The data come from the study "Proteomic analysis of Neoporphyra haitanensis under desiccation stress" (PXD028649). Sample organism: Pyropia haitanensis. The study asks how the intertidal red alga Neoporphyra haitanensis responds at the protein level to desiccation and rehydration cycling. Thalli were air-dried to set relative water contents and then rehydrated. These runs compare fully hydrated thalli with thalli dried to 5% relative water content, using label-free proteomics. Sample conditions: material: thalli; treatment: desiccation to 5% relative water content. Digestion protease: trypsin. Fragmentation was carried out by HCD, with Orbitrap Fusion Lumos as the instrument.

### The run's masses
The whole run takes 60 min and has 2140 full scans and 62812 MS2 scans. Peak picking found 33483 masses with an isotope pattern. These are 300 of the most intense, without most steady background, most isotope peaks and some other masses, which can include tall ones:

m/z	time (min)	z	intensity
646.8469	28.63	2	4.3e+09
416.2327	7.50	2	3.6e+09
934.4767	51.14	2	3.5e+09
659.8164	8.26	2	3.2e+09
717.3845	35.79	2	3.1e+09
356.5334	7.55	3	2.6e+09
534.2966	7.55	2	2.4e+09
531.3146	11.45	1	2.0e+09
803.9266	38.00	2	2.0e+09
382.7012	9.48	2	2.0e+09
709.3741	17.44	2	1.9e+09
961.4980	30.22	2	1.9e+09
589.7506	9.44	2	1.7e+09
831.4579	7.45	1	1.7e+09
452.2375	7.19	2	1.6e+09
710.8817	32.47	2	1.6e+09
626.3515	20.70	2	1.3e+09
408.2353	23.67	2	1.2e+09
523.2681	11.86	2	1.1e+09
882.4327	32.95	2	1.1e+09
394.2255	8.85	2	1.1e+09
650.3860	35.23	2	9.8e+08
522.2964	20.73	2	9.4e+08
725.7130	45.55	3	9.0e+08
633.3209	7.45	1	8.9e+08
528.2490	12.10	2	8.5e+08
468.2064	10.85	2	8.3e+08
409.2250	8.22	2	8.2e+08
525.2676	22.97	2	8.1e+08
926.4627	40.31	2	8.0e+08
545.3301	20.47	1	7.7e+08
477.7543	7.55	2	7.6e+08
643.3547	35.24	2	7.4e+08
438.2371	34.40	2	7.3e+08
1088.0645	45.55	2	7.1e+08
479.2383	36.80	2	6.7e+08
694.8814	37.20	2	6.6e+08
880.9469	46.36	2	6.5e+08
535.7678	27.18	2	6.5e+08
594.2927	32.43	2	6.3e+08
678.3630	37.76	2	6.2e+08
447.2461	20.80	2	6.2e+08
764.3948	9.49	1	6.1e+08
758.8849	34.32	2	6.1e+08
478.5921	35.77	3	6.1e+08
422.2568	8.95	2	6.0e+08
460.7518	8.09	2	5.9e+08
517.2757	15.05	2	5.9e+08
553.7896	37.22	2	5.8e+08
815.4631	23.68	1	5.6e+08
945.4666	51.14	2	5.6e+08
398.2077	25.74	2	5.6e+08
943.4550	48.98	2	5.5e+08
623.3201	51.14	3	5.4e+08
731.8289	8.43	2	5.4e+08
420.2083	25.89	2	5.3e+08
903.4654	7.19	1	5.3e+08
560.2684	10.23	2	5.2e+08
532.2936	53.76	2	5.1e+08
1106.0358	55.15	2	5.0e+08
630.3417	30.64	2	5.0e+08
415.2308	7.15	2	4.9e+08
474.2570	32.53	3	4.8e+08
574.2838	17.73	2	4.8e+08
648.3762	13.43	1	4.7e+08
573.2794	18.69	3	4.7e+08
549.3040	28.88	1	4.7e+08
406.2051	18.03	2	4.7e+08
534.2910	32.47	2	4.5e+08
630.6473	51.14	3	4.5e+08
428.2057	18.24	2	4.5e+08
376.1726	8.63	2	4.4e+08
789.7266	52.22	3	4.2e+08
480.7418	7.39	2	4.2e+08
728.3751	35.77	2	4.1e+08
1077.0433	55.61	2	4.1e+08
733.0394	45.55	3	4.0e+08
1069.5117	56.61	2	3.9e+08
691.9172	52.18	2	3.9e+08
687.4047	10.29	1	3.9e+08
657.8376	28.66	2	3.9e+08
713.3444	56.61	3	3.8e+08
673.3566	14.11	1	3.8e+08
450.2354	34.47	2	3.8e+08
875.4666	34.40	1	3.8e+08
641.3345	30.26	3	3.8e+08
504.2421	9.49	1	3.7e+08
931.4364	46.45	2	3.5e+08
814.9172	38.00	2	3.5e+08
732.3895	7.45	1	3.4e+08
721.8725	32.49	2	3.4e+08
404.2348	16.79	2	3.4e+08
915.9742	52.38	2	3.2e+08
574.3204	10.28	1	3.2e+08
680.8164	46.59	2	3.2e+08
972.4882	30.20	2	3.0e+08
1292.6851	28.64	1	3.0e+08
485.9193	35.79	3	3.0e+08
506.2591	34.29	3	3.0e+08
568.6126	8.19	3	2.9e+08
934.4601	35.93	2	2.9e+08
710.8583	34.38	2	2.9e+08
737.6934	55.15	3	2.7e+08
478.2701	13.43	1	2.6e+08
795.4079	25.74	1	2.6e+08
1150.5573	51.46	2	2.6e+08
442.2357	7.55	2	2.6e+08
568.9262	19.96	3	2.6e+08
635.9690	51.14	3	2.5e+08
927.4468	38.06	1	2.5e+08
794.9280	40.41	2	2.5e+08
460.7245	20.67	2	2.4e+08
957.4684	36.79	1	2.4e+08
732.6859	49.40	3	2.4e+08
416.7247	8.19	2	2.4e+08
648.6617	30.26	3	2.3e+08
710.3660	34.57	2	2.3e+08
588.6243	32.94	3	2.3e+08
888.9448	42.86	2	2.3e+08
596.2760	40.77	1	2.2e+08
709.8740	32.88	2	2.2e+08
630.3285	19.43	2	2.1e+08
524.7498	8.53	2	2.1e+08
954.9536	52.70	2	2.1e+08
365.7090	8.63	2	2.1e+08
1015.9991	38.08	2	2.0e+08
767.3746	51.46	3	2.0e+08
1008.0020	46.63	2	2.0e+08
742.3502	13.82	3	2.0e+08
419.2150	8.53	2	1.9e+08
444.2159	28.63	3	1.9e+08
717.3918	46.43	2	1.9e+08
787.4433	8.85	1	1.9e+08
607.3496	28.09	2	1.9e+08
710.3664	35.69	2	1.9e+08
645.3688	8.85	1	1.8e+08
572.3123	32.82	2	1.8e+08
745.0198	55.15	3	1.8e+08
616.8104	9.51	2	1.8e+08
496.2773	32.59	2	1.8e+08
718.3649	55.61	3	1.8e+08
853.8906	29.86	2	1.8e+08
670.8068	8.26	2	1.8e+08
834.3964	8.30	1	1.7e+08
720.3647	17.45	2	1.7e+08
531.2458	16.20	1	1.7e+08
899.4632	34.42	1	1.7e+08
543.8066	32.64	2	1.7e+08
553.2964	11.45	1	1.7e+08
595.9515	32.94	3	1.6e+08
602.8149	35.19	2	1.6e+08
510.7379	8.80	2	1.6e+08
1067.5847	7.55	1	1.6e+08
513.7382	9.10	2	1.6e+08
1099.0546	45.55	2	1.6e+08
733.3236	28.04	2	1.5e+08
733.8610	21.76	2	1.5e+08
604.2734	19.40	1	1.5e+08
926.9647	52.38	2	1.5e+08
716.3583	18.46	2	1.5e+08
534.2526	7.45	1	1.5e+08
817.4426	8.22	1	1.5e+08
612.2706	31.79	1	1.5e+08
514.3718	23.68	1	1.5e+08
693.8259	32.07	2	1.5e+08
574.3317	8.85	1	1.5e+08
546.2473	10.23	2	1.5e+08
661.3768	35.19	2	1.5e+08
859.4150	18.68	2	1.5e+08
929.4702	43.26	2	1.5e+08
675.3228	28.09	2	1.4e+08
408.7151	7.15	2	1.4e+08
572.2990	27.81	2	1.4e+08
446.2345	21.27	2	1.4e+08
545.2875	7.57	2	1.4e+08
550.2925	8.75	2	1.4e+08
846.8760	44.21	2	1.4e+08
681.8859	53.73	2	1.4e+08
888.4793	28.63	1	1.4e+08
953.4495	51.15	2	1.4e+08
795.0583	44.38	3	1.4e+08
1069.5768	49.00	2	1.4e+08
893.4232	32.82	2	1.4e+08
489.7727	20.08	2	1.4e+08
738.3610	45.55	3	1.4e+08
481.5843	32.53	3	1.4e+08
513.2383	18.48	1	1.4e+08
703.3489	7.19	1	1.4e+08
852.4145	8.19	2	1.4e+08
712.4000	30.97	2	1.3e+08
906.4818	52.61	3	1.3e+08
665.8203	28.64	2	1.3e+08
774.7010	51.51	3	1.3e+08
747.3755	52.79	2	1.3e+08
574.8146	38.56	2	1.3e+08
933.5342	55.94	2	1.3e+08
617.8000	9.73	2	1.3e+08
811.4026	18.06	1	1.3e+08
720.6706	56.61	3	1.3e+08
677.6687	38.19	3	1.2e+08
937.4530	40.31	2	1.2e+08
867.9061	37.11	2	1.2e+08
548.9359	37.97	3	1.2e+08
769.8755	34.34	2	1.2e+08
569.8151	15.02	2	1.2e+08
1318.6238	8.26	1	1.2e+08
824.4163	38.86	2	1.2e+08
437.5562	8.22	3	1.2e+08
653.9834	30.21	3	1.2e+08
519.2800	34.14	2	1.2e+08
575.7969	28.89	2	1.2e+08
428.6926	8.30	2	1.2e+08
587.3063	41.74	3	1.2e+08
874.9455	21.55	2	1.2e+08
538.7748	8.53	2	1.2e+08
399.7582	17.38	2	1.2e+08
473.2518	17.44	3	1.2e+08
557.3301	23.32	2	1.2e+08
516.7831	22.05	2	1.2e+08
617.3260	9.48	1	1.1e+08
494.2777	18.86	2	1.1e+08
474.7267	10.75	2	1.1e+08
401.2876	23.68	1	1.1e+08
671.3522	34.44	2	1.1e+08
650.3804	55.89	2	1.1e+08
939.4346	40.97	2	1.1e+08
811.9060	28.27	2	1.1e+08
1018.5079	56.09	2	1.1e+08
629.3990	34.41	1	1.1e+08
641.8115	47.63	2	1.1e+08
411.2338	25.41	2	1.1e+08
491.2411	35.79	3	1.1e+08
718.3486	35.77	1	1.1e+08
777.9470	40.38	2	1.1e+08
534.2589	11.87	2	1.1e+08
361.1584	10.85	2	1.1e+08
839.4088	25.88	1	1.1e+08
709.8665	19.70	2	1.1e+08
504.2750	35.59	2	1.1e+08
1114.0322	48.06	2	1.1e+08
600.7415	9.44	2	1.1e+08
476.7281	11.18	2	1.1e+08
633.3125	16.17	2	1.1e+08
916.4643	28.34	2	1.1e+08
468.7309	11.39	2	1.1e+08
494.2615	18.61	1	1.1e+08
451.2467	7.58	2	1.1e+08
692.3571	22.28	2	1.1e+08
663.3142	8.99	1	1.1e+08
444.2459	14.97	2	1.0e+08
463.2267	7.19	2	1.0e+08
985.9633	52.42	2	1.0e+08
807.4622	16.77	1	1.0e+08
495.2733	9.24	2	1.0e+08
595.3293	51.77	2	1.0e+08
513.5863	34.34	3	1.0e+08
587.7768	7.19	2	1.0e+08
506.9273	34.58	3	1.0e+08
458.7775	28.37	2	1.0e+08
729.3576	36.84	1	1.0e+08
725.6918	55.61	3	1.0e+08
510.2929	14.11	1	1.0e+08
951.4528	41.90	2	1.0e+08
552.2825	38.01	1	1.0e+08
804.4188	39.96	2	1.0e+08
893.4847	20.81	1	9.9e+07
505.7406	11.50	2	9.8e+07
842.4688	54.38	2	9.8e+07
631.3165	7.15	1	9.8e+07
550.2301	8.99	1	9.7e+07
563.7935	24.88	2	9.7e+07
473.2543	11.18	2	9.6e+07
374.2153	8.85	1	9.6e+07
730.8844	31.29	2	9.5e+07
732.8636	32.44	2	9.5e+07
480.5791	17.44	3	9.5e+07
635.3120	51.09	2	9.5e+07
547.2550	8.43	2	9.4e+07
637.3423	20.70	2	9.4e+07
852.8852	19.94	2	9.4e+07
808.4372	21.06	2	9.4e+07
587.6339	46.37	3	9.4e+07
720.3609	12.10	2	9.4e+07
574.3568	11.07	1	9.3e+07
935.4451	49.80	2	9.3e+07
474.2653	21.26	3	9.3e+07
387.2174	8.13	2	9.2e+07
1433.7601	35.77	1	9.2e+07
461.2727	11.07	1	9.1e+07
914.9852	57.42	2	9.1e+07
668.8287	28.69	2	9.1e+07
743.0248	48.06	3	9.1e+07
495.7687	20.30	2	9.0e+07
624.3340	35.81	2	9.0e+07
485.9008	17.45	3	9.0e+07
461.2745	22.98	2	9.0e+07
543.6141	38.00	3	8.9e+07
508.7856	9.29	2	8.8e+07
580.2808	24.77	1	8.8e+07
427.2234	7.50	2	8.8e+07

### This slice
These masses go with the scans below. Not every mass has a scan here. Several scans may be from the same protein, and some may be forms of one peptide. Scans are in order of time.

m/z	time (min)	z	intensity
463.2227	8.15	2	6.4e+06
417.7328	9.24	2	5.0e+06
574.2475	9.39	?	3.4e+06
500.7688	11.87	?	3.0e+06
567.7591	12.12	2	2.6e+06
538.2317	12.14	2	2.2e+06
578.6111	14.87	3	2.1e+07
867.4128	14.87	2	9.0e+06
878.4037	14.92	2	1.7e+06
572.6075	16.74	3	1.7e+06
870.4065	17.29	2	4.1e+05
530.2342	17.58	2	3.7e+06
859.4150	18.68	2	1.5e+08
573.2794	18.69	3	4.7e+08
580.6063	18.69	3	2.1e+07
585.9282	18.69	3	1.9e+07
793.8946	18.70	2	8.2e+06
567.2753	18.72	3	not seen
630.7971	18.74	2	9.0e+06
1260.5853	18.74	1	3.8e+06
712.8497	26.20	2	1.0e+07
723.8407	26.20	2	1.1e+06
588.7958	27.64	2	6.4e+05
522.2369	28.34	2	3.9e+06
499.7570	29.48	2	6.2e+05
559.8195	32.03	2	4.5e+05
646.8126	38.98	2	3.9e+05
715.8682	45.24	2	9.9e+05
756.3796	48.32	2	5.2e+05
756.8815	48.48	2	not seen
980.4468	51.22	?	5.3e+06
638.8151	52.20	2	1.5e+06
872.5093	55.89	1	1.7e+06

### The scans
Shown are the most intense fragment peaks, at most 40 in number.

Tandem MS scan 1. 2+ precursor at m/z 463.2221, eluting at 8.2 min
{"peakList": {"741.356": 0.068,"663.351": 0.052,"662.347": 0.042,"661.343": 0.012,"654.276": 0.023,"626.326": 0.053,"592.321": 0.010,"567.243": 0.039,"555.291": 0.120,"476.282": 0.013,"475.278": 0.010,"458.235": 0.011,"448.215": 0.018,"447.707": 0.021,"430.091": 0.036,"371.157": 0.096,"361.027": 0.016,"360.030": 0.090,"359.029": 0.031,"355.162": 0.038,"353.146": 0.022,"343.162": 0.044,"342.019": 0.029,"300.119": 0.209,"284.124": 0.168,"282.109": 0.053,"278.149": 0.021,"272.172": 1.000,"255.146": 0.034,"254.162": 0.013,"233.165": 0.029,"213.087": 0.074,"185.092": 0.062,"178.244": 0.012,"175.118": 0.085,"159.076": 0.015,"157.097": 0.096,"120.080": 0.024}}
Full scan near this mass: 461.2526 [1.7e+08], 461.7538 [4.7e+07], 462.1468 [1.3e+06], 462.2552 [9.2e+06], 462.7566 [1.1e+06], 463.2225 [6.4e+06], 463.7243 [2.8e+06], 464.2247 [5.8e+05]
Interpreted peaks: y2+ at 272.172; b3+ at 300.119; PDA internal at 284.124; y5+ at 555.291; a2+ at 157.097; b4+ at 371.157; y1+ at 175.118; PD internal at 213.087; y7+ at 741.356; b2+ at 185.092; b3-H2O+ at 282.109; y6+ at 626.326; a4+ at 343.162; PDAPAD internal at 567.243; DAPA internal at 355.162; y2-NH3+ at 255.146; b7+ at 654.276; b4-H2O+ at 353.146; y5++ at 278.149; y2-H2O+ at 254.162; y4+ at 458.235
Best hit: SPDAPADPR
Confidence: 99%

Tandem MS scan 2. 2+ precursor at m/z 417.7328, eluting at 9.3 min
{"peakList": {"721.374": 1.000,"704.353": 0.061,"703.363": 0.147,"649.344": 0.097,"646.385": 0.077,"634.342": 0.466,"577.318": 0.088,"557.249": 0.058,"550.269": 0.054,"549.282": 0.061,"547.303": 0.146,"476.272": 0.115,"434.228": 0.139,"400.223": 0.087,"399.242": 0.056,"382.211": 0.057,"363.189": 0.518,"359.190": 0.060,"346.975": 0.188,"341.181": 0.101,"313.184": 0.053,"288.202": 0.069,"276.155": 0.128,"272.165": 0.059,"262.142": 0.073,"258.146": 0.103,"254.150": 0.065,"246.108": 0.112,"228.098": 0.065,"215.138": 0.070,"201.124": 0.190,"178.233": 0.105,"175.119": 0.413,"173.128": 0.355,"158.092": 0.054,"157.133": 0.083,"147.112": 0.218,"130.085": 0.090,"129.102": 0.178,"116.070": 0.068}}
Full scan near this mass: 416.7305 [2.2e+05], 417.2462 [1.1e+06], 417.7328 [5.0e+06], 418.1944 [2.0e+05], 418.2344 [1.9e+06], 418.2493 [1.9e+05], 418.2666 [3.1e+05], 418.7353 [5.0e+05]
Interpreted peaks: y7+ at 721.374; y3+ at 363.189; y6+ at 634.342; a2+ at 173.128; y1+ at 147.112; b2+ at 201.124; y1-H2O+ at 129.102; y7-H2O+ at 703.363; y2+ at 276.155; y4+ at 476.272; SGT internal at 246.108; b3+ at 258.146; b4-H2O+ at 341.181; y1-NH3+ at 130.085; y5+ at 577.318; TI internal at 215.138; SGT-H2O internal at 228.098; y7-NH3+ at 704.353; b4+ at 359.190
Best hit: LSGTISEK
Confidence: 99%

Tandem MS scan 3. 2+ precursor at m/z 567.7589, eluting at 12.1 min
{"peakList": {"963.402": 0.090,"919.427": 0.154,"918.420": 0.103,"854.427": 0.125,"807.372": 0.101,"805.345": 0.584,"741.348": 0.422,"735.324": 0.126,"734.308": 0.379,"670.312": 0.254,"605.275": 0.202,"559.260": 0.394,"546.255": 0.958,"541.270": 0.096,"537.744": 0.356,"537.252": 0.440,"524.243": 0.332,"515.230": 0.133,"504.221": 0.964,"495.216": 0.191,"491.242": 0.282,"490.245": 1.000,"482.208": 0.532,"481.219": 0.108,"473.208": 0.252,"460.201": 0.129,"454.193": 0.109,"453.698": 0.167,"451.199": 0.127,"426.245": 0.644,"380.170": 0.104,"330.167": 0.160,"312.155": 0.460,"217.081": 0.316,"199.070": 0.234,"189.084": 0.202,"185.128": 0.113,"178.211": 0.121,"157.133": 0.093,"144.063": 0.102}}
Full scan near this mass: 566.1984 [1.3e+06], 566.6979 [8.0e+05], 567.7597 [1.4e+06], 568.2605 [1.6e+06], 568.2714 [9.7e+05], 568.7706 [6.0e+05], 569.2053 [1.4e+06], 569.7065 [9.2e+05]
Interpreted peaks: y4+ at 490.245; y4-CH4SO+ at 426.245; y7+ at 805.345; b3-H2O+ at 312.155; y7-CH4SO+ at 741.348; y6+ at 734.308; b2+ at 217.081; y6-CH4SO+ at 670.312; b2-H2O+ at 199.070; a2+ at 189.084; y5+ at 605.275; b3+ at 330.167; y8-NH3++ at 451.199; y8+ at 918.420; y5-CH4SO+ at 541.270
Best hit: DTLAEDPAM(ox)R
Confidence: 99%

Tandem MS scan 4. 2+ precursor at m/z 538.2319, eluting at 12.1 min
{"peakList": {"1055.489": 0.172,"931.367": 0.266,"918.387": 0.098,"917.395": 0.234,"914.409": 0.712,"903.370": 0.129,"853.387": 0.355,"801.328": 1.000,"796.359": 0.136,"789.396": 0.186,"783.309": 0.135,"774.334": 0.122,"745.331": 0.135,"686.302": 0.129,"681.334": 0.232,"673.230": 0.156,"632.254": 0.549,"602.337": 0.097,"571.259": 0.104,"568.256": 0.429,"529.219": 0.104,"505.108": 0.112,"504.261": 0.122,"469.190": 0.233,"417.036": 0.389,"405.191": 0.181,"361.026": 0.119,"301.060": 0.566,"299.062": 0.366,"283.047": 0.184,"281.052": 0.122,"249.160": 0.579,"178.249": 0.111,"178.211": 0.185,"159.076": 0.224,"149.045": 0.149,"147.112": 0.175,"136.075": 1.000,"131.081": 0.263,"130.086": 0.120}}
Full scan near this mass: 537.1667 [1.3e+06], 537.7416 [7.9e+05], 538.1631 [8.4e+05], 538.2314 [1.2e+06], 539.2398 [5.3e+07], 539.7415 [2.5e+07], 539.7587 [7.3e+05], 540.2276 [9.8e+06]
Interpreted peaks: immonium Y at 136.075; y4+ at 632.254; y4-CH4SO+ at 568.256; y7-CH4SO+ at 853.387; a2+ at 131.081; y7+ at 917.395; y3+ at 469.190; b2+ at 159.076; y3-CH4SO+ at 405.191; y5+ at 745.331; prec-H2O++ at 529.219
Best hit: GTGDLYM(ox)M(ox)R
Confidence: 99%

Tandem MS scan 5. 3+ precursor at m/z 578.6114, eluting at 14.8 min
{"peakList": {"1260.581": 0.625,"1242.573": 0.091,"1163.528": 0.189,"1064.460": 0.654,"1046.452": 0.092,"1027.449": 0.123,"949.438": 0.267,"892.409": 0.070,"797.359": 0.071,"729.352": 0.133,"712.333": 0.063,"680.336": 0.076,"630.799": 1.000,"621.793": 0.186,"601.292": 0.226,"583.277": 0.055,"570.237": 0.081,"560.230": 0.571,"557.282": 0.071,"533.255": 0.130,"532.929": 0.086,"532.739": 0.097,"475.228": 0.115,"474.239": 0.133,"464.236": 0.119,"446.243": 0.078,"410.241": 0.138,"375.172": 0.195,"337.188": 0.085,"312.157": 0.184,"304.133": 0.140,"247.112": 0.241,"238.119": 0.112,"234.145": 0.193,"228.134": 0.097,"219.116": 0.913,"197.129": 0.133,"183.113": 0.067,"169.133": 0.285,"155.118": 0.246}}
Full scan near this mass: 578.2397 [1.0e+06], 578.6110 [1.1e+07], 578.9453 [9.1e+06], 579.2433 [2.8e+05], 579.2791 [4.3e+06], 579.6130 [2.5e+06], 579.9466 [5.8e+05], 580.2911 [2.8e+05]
Interpreted peaks: y11++ at 630.799; a2+ at 219.116; y9+ at 1064.460; y11+ at 1260.581; VP-CO internal at 169.133; y8+ at 949.438; b2+ at 247.112; y5+ at 601.292; b4+ at 375.172; y2+ at 234.145; y10+ at 1163.528; y11-H2O++ at 621.793; PVD internal at 312.157; b3+ at 304.133; b5-CH4SO+ at 410.241; y6+ at 729.352; VP internal at 197.129; b5+ at 474.239; y4+ at 464.236; y8++ at 475.228; VGA internal at 228.134; y9++ at 532.739; y9-H2O+ at 1046.452; y11-H2O+ at 1242.573; a5+ at 446.243; y12++ at 680.336; prec-CH4SO+++ at 557.282; y7+ at 892.409; b2-CH4SO+ at 183.113; y6-NH3+ at 712.333; y5-H2O+ at 583.277
Best hit: M(ox)VGAVPVDGYQHTESK
Confidence: 99%

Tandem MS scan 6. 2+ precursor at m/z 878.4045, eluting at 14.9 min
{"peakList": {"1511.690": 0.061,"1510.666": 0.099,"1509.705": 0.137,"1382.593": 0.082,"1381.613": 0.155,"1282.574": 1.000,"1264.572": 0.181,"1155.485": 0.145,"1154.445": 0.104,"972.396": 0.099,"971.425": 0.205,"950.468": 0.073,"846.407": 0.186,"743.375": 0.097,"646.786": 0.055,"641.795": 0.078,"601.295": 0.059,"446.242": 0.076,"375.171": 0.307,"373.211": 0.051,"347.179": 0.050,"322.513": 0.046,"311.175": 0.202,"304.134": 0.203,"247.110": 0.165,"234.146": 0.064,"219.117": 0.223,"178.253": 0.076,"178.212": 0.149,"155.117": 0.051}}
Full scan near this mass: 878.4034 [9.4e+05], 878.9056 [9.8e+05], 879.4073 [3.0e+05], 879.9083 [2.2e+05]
Interpreted peaks: nothing assigned
Best hit: none found

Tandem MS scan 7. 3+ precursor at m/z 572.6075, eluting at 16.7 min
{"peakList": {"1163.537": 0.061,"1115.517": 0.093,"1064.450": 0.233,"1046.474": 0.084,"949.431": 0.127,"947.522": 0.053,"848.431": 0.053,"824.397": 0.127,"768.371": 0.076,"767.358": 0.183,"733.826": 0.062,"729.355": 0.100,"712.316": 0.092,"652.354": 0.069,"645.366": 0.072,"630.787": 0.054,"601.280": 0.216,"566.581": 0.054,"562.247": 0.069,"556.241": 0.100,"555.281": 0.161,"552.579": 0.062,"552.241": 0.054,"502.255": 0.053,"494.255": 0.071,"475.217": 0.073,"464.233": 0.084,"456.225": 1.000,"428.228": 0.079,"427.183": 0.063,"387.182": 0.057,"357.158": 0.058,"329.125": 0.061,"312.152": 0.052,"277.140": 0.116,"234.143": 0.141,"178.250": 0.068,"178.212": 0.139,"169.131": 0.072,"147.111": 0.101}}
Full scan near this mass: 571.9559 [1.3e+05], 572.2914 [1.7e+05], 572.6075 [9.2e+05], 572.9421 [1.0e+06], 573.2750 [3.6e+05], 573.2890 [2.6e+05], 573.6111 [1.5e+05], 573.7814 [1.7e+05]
Interpreted peaks: nothing assigned
Best hit: no peptide assigned

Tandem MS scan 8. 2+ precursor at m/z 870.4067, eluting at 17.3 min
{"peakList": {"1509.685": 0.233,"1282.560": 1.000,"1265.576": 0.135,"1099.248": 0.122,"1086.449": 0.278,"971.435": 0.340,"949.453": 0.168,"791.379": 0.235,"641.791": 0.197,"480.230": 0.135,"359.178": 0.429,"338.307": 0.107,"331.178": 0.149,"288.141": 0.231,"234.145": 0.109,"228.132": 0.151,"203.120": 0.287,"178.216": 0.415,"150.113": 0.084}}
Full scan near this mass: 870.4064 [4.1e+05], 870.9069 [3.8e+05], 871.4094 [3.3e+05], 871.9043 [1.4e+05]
Interpreted peaks: y11+ at 1282.560; b4+ at 359.178; a2+ at 203.120; y9+ at 1086.449; b8+ at 791.379; y14+ at 1509.685; b3+ at 288.141; y11++ at 641.791; y8+ at 949.453; y2+ at 234.145
Best hit: MVGAVPVDGYQHTESK + a sodium ion in place of a proton (+21.982 Da) (site open)
Confidence: 40%

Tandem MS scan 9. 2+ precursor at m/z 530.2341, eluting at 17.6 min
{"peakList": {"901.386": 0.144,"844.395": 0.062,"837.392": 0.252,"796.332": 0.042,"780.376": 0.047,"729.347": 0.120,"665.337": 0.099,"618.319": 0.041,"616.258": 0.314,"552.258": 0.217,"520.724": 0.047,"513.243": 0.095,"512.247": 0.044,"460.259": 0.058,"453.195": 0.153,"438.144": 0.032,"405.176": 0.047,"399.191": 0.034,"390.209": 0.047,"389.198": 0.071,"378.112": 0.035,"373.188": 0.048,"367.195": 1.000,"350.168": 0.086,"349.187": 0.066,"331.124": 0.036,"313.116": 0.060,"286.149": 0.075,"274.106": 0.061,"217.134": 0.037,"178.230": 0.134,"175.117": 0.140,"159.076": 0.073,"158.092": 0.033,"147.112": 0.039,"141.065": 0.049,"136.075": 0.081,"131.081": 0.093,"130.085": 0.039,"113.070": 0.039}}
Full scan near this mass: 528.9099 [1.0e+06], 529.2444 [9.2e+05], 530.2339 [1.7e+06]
Against scan 4, the neutral mass is about 16.00 Da lighter. Recurring here: that scan's b2+. Shifted by that mass: scan 4's y3+ to 453.195, y4+ to 616.258, y5+ to 729.347, y7+ to 901.386.
Interpreted peaks: y4+ at 616.258; y7-CH4SO+ at 837.392; y4-CH4SO+ at 552.258; y3+ at 453.195; y7+ at 901.386; y1+ at 175.117; y5+ at 729.347; y5-CH4SO+ at 665.337; a2+ at 131.081; immonium Y at 136.075; b2+ at 159.076; y3-CH4SO+ at 389.198; b4-H2O+ at 313.116; b2-H2O+ at 141.065; b4+ at 331.124; y1-NH3+ at 158.092
Best hit: GTGDLYMM(ox)R
Confidence: 55%
Alternatives: GTGDLYM(ox)MR (40%)
The fragments leave the site open.

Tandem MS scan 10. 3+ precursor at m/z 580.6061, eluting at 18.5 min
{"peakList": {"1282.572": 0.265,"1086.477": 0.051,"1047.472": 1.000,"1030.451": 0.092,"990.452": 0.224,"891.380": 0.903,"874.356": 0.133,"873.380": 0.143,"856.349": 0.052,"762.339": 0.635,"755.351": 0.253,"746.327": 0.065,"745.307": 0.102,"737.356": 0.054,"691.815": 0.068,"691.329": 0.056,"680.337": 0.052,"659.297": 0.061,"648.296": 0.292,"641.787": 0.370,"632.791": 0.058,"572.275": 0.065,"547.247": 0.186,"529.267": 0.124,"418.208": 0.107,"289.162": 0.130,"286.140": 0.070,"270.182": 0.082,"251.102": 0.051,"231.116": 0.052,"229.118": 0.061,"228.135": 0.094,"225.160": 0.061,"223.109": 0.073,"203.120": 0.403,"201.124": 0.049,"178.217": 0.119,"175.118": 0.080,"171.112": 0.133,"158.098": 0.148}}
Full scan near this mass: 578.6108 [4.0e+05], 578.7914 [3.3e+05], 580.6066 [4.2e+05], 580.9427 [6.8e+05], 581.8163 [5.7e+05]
Interpreted peaks: a2+ at 203.120; y11++ at 641.787; y11+ at 1282.572; y14++ at 755.351; VGA internal at 228.135; b2+ at 231.116
Best hit: MVGAVPVDGYQHTESK + a sodium ion in place of a proton (+21.982 Da) (site open)
Confidence: 40%

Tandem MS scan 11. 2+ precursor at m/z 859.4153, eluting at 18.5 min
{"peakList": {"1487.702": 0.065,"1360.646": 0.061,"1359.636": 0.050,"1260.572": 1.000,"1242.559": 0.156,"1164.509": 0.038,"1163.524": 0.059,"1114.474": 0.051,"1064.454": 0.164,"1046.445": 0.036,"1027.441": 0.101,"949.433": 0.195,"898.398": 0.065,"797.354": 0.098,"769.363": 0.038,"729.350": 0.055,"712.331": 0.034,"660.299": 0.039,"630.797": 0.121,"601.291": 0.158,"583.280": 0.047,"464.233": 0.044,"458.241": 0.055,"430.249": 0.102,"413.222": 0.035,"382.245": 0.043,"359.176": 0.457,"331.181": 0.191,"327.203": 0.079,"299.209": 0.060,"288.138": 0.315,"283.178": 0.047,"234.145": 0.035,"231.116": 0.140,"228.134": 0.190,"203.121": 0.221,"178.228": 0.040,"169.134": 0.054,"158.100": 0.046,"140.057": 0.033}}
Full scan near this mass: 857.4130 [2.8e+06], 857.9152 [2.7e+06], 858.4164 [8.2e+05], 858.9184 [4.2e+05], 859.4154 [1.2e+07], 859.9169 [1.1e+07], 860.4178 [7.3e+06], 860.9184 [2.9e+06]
Relative to scan 5, the neutral mass is about 16.00 Da lighter. Recurring here: scan 5's y4+, y5+, y6+, y8+, y9+, y10+, y11+ and y11++. Shifted by that mass: scan 5's b2+ to 231.116, b3+ to 288.138, b4+ to 359.176, b5+ to 458.241.
Interpreted peaks: y11+ at 1260.572; b4+ at 359.176; b3+ at 288.138; a2+ at 203.121; y8+ at 949.433; a4+ at 331.181; VGA internal at 228.134; y9+ at 1064.454; y5+ at 601.291; y11-H2O+ at 1242.559; b2+ at 231.116; y11++ at 630.797; a5+ at 430.249; VGAV internal at 327.203; y14+ at 1487.702; y12+ M+1 at 1360.646; y10+ at 1163.524; b5+ at 458.241; y6+ at 729.350; y12+ at 1359.636; y5-H2O+ at 583.280; y4+ at 464.233; PVDGYQ internal at 660.299; y9-H2O+ at 1046.445; y2+ at 234.145; y6-NH3+ at 712.331
Best hit: MVGAVPVDGYQHTESK
Confidence: 99%

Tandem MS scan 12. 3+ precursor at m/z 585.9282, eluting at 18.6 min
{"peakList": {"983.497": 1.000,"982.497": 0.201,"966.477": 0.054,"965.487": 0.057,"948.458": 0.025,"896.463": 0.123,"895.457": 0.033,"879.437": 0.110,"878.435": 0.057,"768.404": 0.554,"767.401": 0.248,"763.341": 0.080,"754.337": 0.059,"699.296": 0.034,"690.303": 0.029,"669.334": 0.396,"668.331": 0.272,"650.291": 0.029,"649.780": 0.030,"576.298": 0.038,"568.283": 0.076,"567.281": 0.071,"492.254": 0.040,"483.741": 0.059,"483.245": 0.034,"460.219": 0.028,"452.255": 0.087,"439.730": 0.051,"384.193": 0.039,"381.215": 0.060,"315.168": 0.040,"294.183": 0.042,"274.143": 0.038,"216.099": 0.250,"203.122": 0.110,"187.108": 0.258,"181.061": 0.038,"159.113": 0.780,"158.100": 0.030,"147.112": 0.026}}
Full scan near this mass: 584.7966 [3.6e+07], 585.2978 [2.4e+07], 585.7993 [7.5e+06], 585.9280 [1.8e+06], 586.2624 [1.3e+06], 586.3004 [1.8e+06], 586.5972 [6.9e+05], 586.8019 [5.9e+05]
Interpreted peaks: a2+ at 203.122; y14++ at 763.341; y14-H2O++ at 754.337; y12++ at 699.296; y11++ at 649.780; y12-H2O++ at 690.303; y1+ at 147.112
Best hit: MVGAVPVDGYQHTESK plus a calcium ion in place of two protons (+37.947 Da), site not determined
Confidence: 30%

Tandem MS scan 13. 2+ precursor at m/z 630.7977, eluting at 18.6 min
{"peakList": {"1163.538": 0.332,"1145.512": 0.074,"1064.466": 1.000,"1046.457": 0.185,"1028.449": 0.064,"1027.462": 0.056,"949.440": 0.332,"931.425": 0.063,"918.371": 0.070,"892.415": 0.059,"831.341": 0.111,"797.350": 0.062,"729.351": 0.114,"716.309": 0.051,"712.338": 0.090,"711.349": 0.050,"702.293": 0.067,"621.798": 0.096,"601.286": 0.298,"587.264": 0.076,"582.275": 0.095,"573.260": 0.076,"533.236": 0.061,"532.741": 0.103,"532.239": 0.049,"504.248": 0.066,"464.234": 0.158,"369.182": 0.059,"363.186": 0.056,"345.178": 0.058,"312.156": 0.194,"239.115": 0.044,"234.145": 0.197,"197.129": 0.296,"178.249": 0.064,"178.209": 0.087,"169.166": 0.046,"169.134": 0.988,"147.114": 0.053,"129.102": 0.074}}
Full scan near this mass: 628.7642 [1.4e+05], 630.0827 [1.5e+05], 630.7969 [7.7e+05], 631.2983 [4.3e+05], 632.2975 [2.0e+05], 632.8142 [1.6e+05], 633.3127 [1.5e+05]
Relative to scan 11, this peptide measures about 457.24 Da lighter. Shared peaks include that scan's y2+, y4+, y5+, y6+, y8+, y9+ and y10+.
Interpreted peaks: y9+ at 1064.466; a2+ at 169.134; y8+ at 949.440; y10+ at 1163.538; y5+ at 601.286; b2+ at 197.129; y2+ at 234.145; b3+ at 312.156; y9-H2O+ at 1046.457; y4+ at 464.234; y6+ at 729.351; y9++ at 532.741; prec-H2O++ at 621.798; y10++ at 582.275; y6-NH3+ at 712.338; y10-H2O++ at 573.260; y10-H2O+ at 1145.512; y1-H2O+ at 129.102; a5+ at 504.248; y8-H2O+ at 931.425; b7+ at 797.350; y7+ at 892.415; b4+ at 369.182; y3-H2O+ at 345.178; b9+ at 1027.462; y3+ at 363.186; y1+ at 147.114; y6-H2O+ at 711.349; b5+ at 532.239; HT internal at 239.115
Best hit: PVDGYQHTESK
Confidence: 99%

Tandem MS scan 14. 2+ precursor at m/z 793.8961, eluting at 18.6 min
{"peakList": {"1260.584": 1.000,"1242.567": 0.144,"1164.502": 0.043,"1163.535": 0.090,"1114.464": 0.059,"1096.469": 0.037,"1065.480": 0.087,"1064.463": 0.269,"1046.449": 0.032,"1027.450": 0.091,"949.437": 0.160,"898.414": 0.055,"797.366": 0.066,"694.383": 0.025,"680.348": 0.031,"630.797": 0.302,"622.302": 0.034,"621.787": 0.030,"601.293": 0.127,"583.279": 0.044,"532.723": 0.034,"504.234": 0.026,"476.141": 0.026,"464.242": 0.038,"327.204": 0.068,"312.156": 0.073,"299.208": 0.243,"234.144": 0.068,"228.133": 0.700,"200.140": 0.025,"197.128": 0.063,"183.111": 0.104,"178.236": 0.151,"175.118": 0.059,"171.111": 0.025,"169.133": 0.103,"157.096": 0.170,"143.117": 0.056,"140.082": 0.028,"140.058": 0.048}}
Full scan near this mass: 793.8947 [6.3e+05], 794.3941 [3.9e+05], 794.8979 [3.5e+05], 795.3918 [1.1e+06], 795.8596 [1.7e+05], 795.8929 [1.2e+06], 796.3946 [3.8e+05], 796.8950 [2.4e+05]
Compared with scan 11, this peptide measures about 131.04 Da lighter. The two peak together, so the shorter may have broken off the longer in the ion source. The peaks in common include scan 11's y2+, y4+, y5+, y8+, y9+, y10+, y11+ and y11++. Moved by the same mass: scan 11's b3+ to 157.096 (b2+ here), b4+ to 228.133 (b3+ here), b5+ to 327.204 (b4+ here).
Interpreted peaks: y11+ at 1260.584; b3+ at 228.133; y11++ at 630.797; y9+ at 1064.463; a4+ at 299.208; b2+ at 157.096; y8+ at 949.437; y11-H2O+ at 1242.567; y5+ at 601.293; VP-CO internal at 169.133; y10+ at 1163.535; PVD internal at 312.156; y2+ at 234.144; b4+ at 327.204; VP internal at 197.128; y5-H2O+ at 583.279; y4+ at 464.242; y9-H2O+ at 1046.449; y11-H2O++ at 621.787; a3+ at 200.140
Best hit: VGAVPVDGYQHTESK
Confidence: 99%

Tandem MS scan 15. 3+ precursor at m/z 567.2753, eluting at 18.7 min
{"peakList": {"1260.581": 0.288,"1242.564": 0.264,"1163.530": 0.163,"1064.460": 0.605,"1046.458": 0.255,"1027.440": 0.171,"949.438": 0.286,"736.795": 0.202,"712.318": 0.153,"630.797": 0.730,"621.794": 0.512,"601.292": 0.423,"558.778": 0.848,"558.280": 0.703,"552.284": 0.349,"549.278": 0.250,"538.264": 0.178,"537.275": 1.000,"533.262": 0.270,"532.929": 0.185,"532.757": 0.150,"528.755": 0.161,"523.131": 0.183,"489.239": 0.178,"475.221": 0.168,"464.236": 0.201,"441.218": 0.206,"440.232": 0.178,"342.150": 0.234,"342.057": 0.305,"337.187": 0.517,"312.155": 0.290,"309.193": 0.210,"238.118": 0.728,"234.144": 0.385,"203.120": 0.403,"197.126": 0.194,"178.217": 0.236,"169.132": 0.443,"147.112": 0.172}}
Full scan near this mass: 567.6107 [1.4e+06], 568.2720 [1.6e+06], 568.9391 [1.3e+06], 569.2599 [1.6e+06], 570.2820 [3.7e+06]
Interpreted peaks: nothing assigned
Best hit: unknown

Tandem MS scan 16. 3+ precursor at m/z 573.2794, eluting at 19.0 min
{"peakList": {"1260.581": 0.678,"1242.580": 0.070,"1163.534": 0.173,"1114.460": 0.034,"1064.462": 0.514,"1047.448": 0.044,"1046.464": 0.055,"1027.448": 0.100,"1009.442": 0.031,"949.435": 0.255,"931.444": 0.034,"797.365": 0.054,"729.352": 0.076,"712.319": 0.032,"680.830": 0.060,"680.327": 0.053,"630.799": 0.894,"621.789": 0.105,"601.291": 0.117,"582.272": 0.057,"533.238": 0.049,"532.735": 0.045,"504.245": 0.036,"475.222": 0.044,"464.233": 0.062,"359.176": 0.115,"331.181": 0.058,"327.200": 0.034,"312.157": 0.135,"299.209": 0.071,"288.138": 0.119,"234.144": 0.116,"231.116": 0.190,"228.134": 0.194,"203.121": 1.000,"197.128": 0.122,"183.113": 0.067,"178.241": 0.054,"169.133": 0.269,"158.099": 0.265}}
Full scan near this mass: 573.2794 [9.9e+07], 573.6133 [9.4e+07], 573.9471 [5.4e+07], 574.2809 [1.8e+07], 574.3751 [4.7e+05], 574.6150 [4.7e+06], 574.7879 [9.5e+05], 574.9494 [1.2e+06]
Same neutral mass as scan 11, in a different charge state and at about the same time. The peaks in common include that scan's y4+, y5+, y6+, y8+, y9+, y10+, y11+ and y11++.
Interpreted peaks: a2+ at 203.121; y11++ at 630.799; y11+ at 1260.581; y9+ at 1064.462; VP-CO internal at 169.133; y8+ at 949.435; VGA internal at 228.134; b2+ at 231.116; y10+ at 1163.534; PVD internal at 312.157; VP internal at 197.128; b3+ at 288.138; y5+ at 601.291; y2+ at 234.144; b4+ at 359.176; y11-H2O++ at 621.789; y6+ at 729.352; y11-H2O+ at 1242.580; y4+ at 464.233; y12++ M+1 at 680.830; a4+ at 331.181; y10++ at 582.272; y9-H2O+ at 1046.464; y12++ at 680.327; y9++ M+1 at 533.238; y9++ at 532.735; y8++ at 475.222; y9-NH3+ at 1047.448; VGAV internal at 327.200; y6-NH3+ at 712.319
Best hit: MVGAVPVDGYQHTESK
Confidence: 99%

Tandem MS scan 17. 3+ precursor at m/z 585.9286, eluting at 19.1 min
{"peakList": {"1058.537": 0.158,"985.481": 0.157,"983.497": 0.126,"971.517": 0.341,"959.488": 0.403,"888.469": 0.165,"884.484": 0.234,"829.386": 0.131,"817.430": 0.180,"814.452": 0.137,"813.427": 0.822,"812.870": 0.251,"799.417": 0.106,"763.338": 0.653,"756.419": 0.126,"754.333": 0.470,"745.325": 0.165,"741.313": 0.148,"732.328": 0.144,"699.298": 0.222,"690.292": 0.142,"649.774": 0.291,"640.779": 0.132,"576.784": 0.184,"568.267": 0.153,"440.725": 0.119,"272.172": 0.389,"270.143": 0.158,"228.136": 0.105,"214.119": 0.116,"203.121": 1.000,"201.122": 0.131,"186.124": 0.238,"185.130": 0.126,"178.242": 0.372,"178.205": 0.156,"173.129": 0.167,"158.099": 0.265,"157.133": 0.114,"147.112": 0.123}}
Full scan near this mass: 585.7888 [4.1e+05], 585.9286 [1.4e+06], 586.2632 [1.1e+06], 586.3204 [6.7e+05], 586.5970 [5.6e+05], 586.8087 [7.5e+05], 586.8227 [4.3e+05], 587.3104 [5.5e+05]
Interpreted peaks: a2+ at 203.121; y14++ at 763.338; y14-H2O++ at 754.333; y11++ at 649.774; y15++ at 812.870; y12++ at 699.298; y12-H2O++ at 690.292; y1+ at 147.112; VGA internal at 228.136
Best hit: MVGAVPVDGYQHTESK with a calcium ion in place of two protons (+37.947 Da) (unlocalised)
Confidence: 40%

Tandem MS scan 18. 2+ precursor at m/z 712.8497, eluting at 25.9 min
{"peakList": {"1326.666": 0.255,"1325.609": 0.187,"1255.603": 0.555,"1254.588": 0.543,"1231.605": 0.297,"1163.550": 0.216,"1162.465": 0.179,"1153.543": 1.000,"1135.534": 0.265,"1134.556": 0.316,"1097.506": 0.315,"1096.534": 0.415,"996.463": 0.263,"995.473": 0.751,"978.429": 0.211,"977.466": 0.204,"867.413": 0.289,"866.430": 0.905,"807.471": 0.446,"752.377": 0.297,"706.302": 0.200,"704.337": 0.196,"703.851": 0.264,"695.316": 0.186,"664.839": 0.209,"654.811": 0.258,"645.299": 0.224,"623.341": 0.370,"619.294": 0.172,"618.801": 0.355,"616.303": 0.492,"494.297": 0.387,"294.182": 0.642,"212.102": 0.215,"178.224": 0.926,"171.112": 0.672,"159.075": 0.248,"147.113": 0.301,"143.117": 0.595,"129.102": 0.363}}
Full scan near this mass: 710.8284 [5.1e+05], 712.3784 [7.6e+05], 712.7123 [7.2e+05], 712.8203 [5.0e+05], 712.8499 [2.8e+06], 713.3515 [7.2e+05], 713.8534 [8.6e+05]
Interpreted peaks: y10+ at 1153.543; y7+ at 866.430; y8+ at 995.473; b2+ at 171.112; y2+ at 294.182; a2+ at 143.117; y11+ at 1254.588; y9+ at 1096.534; y4+ at 494.297; y5+ at 623.341; y1-H2O+ at 129.102; y11-H2O++ at 618.801; y1+ at 147.113; y6+ at 752.377; y10-H2O+ at 1135.534; prec-H2O++ at 703.851; y12-NH3++ at 654.811; TG internal at 159.075; y8-NH3+ at 978.429; y8-H2O+ at 977.466; prec-NH3++ at 704.337; y12+ at 1325.609; y11-NH3++ at 619.294
Best hit: VATGTENEESIFK
Confidence: 99%

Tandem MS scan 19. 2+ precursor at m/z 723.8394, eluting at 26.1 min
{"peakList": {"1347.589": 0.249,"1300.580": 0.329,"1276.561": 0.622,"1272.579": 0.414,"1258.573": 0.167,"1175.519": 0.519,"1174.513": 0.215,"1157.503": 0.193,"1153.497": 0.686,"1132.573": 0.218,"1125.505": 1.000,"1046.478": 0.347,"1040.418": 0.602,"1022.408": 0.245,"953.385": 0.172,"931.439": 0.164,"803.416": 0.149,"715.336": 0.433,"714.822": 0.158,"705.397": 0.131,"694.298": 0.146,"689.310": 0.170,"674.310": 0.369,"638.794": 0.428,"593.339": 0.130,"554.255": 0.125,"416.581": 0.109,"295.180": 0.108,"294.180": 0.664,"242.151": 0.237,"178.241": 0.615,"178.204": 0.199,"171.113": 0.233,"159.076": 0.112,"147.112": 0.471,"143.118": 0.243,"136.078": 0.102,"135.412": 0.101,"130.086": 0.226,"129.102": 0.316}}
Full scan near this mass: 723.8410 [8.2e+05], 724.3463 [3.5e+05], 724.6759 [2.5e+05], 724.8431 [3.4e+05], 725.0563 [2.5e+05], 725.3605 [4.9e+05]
Compared with scan 18, this peptide measures about 21.98 Da heavier. Shared peaks include scan 18's b2+, y1+ and y2+. Moved by the same mass: that scan's y10+ to 1175.519, y11+ to 1276.561, y12+ to 1347.589.
Interpreted peaks: a11+ at 1125.505; b11+ at 1153.497; y2+ at 294.180; y11+ at 1276.561; b10+ at 1040.418; y10+ at 1175.519; y1+ at 147.112; prec-NH3++ at 715.336; y11++ at 638.794; a12+ at 1272.579; y12++ at 674.310; b12+ at 1300.580; y1-H2O+ at 129.102; y12+ at 1347.589; b10-H2O+ at 1022.408; a2+ at 143.118; b2+ at 171.113; y1-NH3+ at 130.086; y10-H2O+ at 1157.503; b9+ at 953.385; y11-H2O+ at 1258.573; prec-H2O++ at 714.822; TG internal at 159.076
Best hit: VATGTENEESIFK with a sodium ion in place of a proton (+21.982 Da); the site is not settled
Confidence: 90%

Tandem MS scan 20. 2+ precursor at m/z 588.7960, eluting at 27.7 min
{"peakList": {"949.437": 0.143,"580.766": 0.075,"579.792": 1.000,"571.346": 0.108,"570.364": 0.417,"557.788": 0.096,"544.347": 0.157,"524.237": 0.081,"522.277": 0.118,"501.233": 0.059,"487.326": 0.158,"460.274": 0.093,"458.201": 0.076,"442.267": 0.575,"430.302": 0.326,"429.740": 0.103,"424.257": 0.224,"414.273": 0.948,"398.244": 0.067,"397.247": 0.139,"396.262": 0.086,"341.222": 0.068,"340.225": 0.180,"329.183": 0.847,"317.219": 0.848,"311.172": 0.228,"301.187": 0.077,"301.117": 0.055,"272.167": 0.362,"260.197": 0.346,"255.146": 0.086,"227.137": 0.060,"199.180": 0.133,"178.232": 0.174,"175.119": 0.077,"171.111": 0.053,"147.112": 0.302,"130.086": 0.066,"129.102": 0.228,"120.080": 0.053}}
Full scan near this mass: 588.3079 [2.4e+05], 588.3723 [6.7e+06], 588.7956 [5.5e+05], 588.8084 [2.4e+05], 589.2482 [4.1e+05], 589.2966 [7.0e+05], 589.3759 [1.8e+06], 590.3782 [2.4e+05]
Interpreted peaks: nothing assigned
Best hit: no confident match

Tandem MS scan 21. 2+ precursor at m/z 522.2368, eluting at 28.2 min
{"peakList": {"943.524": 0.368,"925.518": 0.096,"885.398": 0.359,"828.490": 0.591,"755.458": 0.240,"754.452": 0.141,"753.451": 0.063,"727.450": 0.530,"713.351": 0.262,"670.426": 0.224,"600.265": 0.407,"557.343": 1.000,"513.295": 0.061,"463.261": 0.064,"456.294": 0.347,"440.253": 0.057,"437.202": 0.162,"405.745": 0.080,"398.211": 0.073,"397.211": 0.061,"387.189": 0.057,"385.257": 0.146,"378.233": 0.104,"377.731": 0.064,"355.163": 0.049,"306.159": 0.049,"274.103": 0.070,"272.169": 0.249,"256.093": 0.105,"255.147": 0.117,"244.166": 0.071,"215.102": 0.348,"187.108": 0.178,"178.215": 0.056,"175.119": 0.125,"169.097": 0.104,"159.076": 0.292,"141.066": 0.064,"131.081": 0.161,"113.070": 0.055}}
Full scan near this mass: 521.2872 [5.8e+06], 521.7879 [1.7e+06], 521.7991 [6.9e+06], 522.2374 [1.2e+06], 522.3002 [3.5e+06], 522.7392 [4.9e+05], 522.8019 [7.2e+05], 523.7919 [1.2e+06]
Against scan 4, this peptide measures about 31.99 Da lighter. Shared peaks include that scan's b2+. Shifted by that mass: scan 4's y3+ to 437.202, y4+ to 600.265, y5+ to 713.351, y7+ to 885.398.
Interpreted peaks: y4+ at 600.265; y7+ at 885.398; b2+ at 159.076; y5+ at 713.351; y3+ at 437.202; a2+ at 131.081; y1+ at 175.119; TGD-H2O internal at 256.093; TGD internal at 274.103; b2-H2O+ at 141.066; TGDL internal at 387.189; y2+ at 306.159
Best hit: GTGDLYMMR
Confidence: 99%
Further peaks fit a co-eluting peptide: VDTGLTALPR, charge 2, m/z 521.80; its peaks: b2+ at 215.102; y3+ at 385.257; y4+ at 456.294; y5+ at 557.343; y6+ at 670.426; y7+ at 727.450; y8+ at 828.490; y9+ at 943.524

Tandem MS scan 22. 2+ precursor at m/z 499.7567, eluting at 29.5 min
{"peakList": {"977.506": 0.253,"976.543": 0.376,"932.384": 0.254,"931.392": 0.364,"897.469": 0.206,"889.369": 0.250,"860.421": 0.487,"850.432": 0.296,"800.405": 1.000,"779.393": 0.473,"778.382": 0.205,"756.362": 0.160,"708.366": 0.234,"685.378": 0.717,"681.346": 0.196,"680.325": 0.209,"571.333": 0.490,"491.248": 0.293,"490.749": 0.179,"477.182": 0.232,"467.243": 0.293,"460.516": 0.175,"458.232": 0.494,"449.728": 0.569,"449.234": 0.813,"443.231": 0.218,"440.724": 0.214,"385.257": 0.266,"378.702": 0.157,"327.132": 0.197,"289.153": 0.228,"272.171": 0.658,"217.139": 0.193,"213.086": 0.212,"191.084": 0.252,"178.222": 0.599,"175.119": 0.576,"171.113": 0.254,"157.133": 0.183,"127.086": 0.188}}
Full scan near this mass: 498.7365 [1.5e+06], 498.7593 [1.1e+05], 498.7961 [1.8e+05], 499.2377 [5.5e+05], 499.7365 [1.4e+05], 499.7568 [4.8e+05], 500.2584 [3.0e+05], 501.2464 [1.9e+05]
Interpreted peaks: y6+ at 800.405; y7++ at 449.234; y5+ at 685.378; y2+ at 272.171; y1+ at 175.119; y4+ at 571.333; prec-NH3++ at 491.248; y3+ at 385.257; a2+ at 171.113; y7-NH3++ at 440.724; PD internal at 213.086; PDN internal at 327.132; prec-H2O++ at 490.749
Best hit: TPDNWIPR
Confidence: 99%

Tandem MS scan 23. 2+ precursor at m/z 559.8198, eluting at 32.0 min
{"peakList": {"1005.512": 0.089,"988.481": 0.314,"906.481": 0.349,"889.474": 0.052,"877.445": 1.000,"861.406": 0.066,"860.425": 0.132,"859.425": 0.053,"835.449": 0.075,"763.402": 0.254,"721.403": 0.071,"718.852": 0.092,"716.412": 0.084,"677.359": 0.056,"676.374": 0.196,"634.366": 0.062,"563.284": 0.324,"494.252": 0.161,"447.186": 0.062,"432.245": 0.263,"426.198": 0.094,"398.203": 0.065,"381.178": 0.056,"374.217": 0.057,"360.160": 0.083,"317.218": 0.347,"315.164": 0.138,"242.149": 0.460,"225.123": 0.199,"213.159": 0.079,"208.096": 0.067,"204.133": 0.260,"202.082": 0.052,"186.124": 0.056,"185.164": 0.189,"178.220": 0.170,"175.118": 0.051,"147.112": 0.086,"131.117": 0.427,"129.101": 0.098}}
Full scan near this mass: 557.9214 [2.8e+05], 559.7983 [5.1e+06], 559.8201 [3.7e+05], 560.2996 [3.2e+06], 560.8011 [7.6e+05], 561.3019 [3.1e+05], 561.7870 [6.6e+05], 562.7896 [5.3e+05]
Interpreted peaks: y8+ at 906.481; a2+ at 185.164; b2+ at 213.159; y7+ at 835.449; y6+ at 721.403; y5+ at 634.366; y3+ at 374.217; y1+ at 175.118
Best hit: LVANSFLAQR
Confidence: 90%
Further peaks fit a co-eluting peptide: LQNSLMDIGK, charge 2, m/z 559.80; its peaks: y1+ at 147.112; y2+ at 204.133; b2+ at 242.149; y3+ at 317.218; y4+ at 432.245; y5+ at 563.284; y6+ at 676.374; y7+ at 763.402; y8+ at 877.445; y9+ at 1005.512

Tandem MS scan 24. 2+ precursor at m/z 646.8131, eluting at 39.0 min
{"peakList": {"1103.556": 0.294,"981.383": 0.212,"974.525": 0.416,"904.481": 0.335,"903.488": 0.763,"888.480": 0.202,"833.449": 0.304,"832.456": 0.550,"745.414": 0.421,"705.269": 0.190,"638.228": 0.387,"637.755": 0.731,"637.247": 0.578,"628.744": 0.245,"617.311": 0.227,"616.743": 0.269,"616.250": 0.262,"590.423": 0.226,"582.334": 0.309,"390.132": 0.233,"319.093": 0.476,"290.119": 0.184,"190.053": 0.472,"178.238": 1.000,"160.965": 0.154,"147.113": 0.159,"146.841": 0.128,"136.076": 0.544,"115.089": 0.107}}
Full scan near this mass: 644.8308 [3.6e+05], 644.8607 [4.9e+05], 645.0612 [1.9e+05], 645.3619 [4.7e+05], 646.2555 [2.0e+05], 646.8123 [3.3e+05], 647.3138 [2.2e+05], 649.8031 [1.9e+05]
Interpreted peaks: y9+ at 903.488; y8+ at 832.456; b2+ at 319.093; b1+ at 190.053; y7+ at 745.414; y10+ at 974.525; y11+ at 1103.556; b3+ at 390.132
Best hit: (ac)-M(ox)EAASGALSELR
Confidence: 90%

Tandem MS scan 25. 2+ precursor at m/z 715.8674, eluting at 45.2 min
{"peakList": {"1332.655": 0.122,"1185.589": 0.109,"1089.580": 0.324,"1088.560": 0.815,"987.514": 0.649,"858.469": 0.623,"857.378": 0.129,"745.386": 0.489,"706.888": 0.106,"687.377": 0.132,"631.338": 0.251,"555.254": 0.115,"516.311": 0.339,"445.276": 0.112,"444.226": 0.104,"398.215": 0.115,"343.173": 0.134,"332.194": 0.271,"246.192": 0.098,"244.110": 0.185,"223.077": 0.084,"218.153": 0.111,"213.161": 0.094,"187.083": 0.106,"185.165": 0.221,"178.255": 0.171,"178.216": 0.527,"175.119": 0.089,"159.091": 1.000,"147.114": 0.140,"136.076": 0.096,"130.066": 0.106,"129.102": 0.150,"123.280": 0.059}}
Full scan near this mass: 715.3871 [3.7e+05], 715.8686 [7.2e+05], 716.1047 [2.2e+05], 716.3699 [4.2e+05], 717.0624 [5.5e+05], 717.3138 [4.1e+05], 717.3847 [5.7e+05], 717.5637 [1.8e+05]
Interpreted peaks: immonium W at 159.091; y10+ at 1088.560; y9+ at 987.514; y8+ at 858.469; y7+ at 745.386; y5+ at 516.311; y3+ at 332.194; y6+ at 631.338; GW internal at 244.110; a2+ at 129.102; y1+ at 147.114; b3+ at 343.173; b5-H2O+ at 555.254; y4+ at 445.276; y2+ at 218.153; b4+ at 444.226
Best hit: VGWTELNN(deam)ALNAK
Confidence: 95%

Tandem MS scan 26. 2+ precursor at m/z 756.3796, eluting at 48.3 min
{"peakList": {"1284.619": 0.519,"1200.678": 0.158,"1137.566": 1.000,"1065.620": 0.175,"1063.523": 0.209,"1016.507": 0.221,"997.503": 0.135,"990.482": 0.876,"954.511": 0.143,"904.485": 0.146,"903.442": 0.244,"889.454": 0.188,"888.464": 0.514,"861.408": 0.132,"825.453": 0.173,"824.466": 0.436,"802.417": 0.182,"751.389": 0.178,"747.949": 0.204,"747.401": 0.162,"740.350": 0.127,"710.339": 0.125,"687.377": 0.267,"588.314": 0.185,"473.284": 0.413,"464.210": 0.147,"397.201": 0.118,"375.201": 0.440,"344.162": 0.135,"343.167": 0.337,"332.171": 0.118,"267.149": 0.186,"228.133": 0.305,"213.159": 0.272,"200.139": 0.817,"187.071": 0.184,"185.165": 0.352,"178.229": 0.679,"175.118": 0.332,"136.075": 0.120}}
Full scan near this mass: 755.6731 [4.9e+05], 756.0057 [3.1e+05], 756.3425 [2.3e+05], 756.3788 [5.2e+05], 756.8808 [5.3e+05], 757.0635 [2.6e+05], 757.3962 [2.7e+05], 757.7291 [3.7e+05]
Interpreted peaks: y10+ at 1137.566; y9+ at 990.482; a2+ at 200.139; y11+ at 1284.619; b3+ at 375.201; y4+ at 473.284; y1+ at 175.118; b2+ at 228.133; y6+ at 687.377; y8+ at 903.442; y5+ at 588.314; y7+ at 802.417; b6+ at 710.339
Best hit: NLFFSTDVDQGIR
Confidence: 99%

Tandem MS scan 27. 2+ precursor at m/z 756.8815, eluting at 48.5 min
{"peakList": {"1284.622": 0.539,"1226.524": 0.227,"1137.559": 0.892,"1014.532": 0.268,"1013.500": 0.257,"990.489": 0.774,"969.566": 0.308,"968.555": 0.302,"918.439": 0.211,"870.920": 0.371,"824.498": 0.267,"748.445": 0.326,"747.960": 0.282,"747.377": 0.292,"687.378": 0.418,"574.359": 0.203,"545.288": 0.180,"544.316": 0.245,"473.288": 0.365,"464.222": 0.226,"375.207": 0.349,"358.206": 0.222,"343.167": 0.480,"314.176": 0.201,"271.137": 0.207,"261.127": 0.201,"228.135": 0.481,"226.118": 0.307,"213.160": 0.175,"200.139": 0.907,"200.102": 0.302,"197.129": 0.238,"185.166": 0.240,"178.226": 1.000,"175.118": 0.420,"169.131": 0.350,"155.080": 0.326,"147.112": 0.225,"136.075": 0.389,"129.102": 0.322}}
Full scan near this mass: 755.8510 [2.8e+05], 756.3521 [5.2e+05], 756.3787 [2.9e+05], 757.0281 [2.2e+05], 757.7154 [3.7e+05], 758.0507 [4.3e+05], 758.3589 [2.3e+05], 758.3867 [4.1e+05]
Interpreted peaks: a2+ at 200.139; y10+ at 1137.559; y9+ at 990.489; y11+ at 1284.622; b2+ at 228.135; y1+ at 175.118; y6+ at 687.378; y4+ at 473.288; b3+ at 375.207; prec-H2O++ at 747.377
Best hit: NLFFSTDVDQGIR selected as M+1
Confidence: 99%

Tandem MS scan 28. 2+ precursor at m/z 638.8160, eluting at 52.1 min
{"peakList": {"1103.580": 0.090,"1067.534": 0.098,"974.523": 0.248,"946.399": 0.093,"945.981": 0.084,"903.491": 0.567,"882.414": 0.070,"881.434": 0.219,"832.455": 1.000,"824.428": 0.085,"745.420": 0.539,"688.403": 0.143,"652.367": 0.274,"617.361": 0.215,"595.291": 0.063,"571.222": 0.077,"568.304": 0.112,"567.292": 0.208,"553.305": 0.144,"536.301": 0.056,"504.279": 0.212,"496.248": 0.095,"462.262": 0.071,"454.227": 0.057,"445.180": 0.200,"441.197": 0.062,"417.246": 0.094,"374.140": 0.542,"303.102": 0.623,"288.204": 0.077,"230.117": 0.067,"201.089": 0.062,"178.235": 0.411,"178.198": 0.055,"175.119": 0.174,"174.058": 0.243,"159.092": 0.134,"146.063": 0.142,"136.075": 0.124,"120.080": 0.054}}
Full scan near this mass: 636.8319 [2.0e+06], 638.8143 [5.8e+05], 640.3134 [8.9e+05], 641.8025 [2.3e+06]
Compared with scan 24, the neutral mass is about 15.99 Da lighter. Shared peaks include that scan's y7+, y8+, y9+, y10+ and y11+. Moved by the same mass: scan 24's b1+ to 174.058, b2+ to 303.102, b3+ to 374.140.
Interpreted peaks: y8+ at 832.455; b2+ at 303.102; y9+ at 903.491; b3+ at 374.140; y7+ at 745.420; y10+ at 974.523; b1+ at 174.058; y5+ at 617.361; y4+ at 504.279; b4+ at 445.180; y1+ at 175.119; y6+ at 688.403; a1+ at 146.063; y3+ at 417.246; y11+ at 1103.580; b6-H2O+ at 571.222; y2+ at 288.204; EA internal at 201.089
Best hit: (ac)-MEAASGALSELR
Confidence: 99%

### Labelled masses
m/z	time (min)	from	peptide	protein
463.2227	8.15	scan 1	SPDAPADPR	Uncharacterized protein (A0ACC3CJX2)
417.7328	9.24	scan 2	LSGTISEK	Uncharacterized protein (A0ACC3CJX2)
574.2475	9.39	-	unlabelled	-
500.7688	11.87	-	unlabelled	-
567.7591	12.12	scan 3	DTLAEDPAM(ox)R	Uncharacterized protein (A0ACC3BYS5)
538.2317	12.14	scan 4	GTGDLYM(ox)M(ox)R	Uncharacterized protein (A0ACC3BYS5)
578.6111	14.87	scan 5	M(ox)VGAVPVDGYQHTESK	Uncharacterized protein (A0ACC3C1X9)
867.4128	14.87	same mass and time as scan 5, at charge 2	M(ox)VGAVPVDGYQHTESK	Uncharacterized protein (A0ACC3C1X9)
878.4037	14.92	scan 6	unlabelled	-
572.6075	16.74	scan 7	unlabelled	-
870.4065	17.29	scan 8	MVGAVPVDGYQHTESK and a sodium ion in place of a proton (+21.982 Da), position not fixed by the fragments (only a guess)	Uncharacterized protein (A0ACC3C1X9), if the peptide is right
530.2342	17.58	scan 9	GTGDLYMM(ox)R (site uncertain)	Uncharacterized protein (A0ACC3BYS5)
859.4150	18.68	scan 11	MVGAVPVDGYQHTESK	Uncharacterized protein (A0ACC3C1X9)
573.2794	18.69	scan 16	MVGAVPVDGYQHTESK	Uncharacterized protein (A0ACC3C1X9)
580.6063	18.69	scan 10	MVGAVPVDGYQHTESK + a sodium ion in place of a proton (+21.982 Da) (site open) (only a guess)	Uncharacterized protein (A0ACC3C1X9), if the peptide is right
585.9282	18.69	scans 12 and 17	MVGAVPVDGYQHTESK with a calcium ion in place of two protons (+37.947 Da) (unlocalised) (only a guess)	Uncharacterized protein (A0ACC3C1X9), if the peptide is right
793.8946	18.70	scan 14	VGAVPVDGYQHTESK	Uncharacterized protein (A0ACC3C1X9)
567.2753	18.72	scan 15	unlabelled	-
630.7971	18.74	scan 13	PVDGYQHTESK	Uncharacterized protein (A0ACC3C1X9)
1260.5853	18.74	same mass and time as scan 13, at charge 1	PVDGYQHTESK	Uncharacterized protein (A0ACC3C1X9)
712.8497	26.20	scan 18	VATGTENEESIFK	Uncharacterized protein (A0ACC3BYS5)
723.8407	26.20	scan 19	VATGTENEESIFK, carrying a sodium ion in place of a proton (+21.982 Da) at an undetermined site	Uncharacterized protein (A0ACC3BYS5)
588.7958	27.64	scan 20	unlabelled	-
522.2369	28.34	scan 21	GTGDLYMMR	Uncharacterized protein (A0ACC3BYS5)
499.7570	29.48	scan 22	TPDNWIPR	Uncharacterized protein (A0ACC3BRX7)
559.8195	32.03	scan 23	LVANSFLAQR	Uncharacterized protein (A0ACC3C812)
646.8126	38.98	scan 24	(ac)-M(ox)EAASGALSELR	Uncharacterized protein (A0ACC3BRX7)
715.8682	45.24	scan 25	VGWTELNN(deam)ALNAK	Uncharacterized protein (A0ACC3BRX7)
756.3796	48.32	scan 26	NLFFSTDVDQGIR	a variant or close relative of Uncharacterized protein (A0ACC3C812)
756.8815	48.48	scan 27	NLFFSTDVDQGIR selected as M+1	a variant or close relative of Uncharacterized protein (A0ACC3C812)
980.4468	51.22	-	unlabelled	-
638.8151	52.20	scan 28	(ac)-MEAASGALSELR	Uncharacterized protein (A0ACC3BRX7)
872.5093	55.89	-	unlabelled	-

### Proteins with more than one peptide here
- Scans 1 and 2: 2 peptides of Uncharacterized protein (I4F81_012767, A0ACC3CJX2, Pyropia yezoensis). These scans cover residues 122-130 and 195-202 of its 320 residues.
- Scans 3, 4, 9, 18, 19 and 21: 3 peptides of Uncharacterized protein (I4F81_005209, A0ACC3BYS5, Pyropia yezoensis). These scans cover residues 310-322 and 341-359 of its 501 residues.
- Scans 5, 11, 13, 14 and 16: 3 peptides of Uncharacterized protein (I4F81_006699, A0ACC3C1X9, Pyropia yezoensis). These scans cover residues 172-187 of its 226 residues. Scans 8, 10, 12 and 17 may belong here too.
- Scans 22, 24, 25 and 28: 3 peptides of Uncharacterized protein (I4F81_003302, A0ACC3BRX7, Pyropia yezoensis). These scans cover residues 1-12, 94-106 and 130-137 of its 956 residues.
- Scans 23, 26 and 27: 2 peptides of Uncharacterized protein (I4F81_008640, A0ACC3C812, Pyropia yezoensis) or of its close relatives.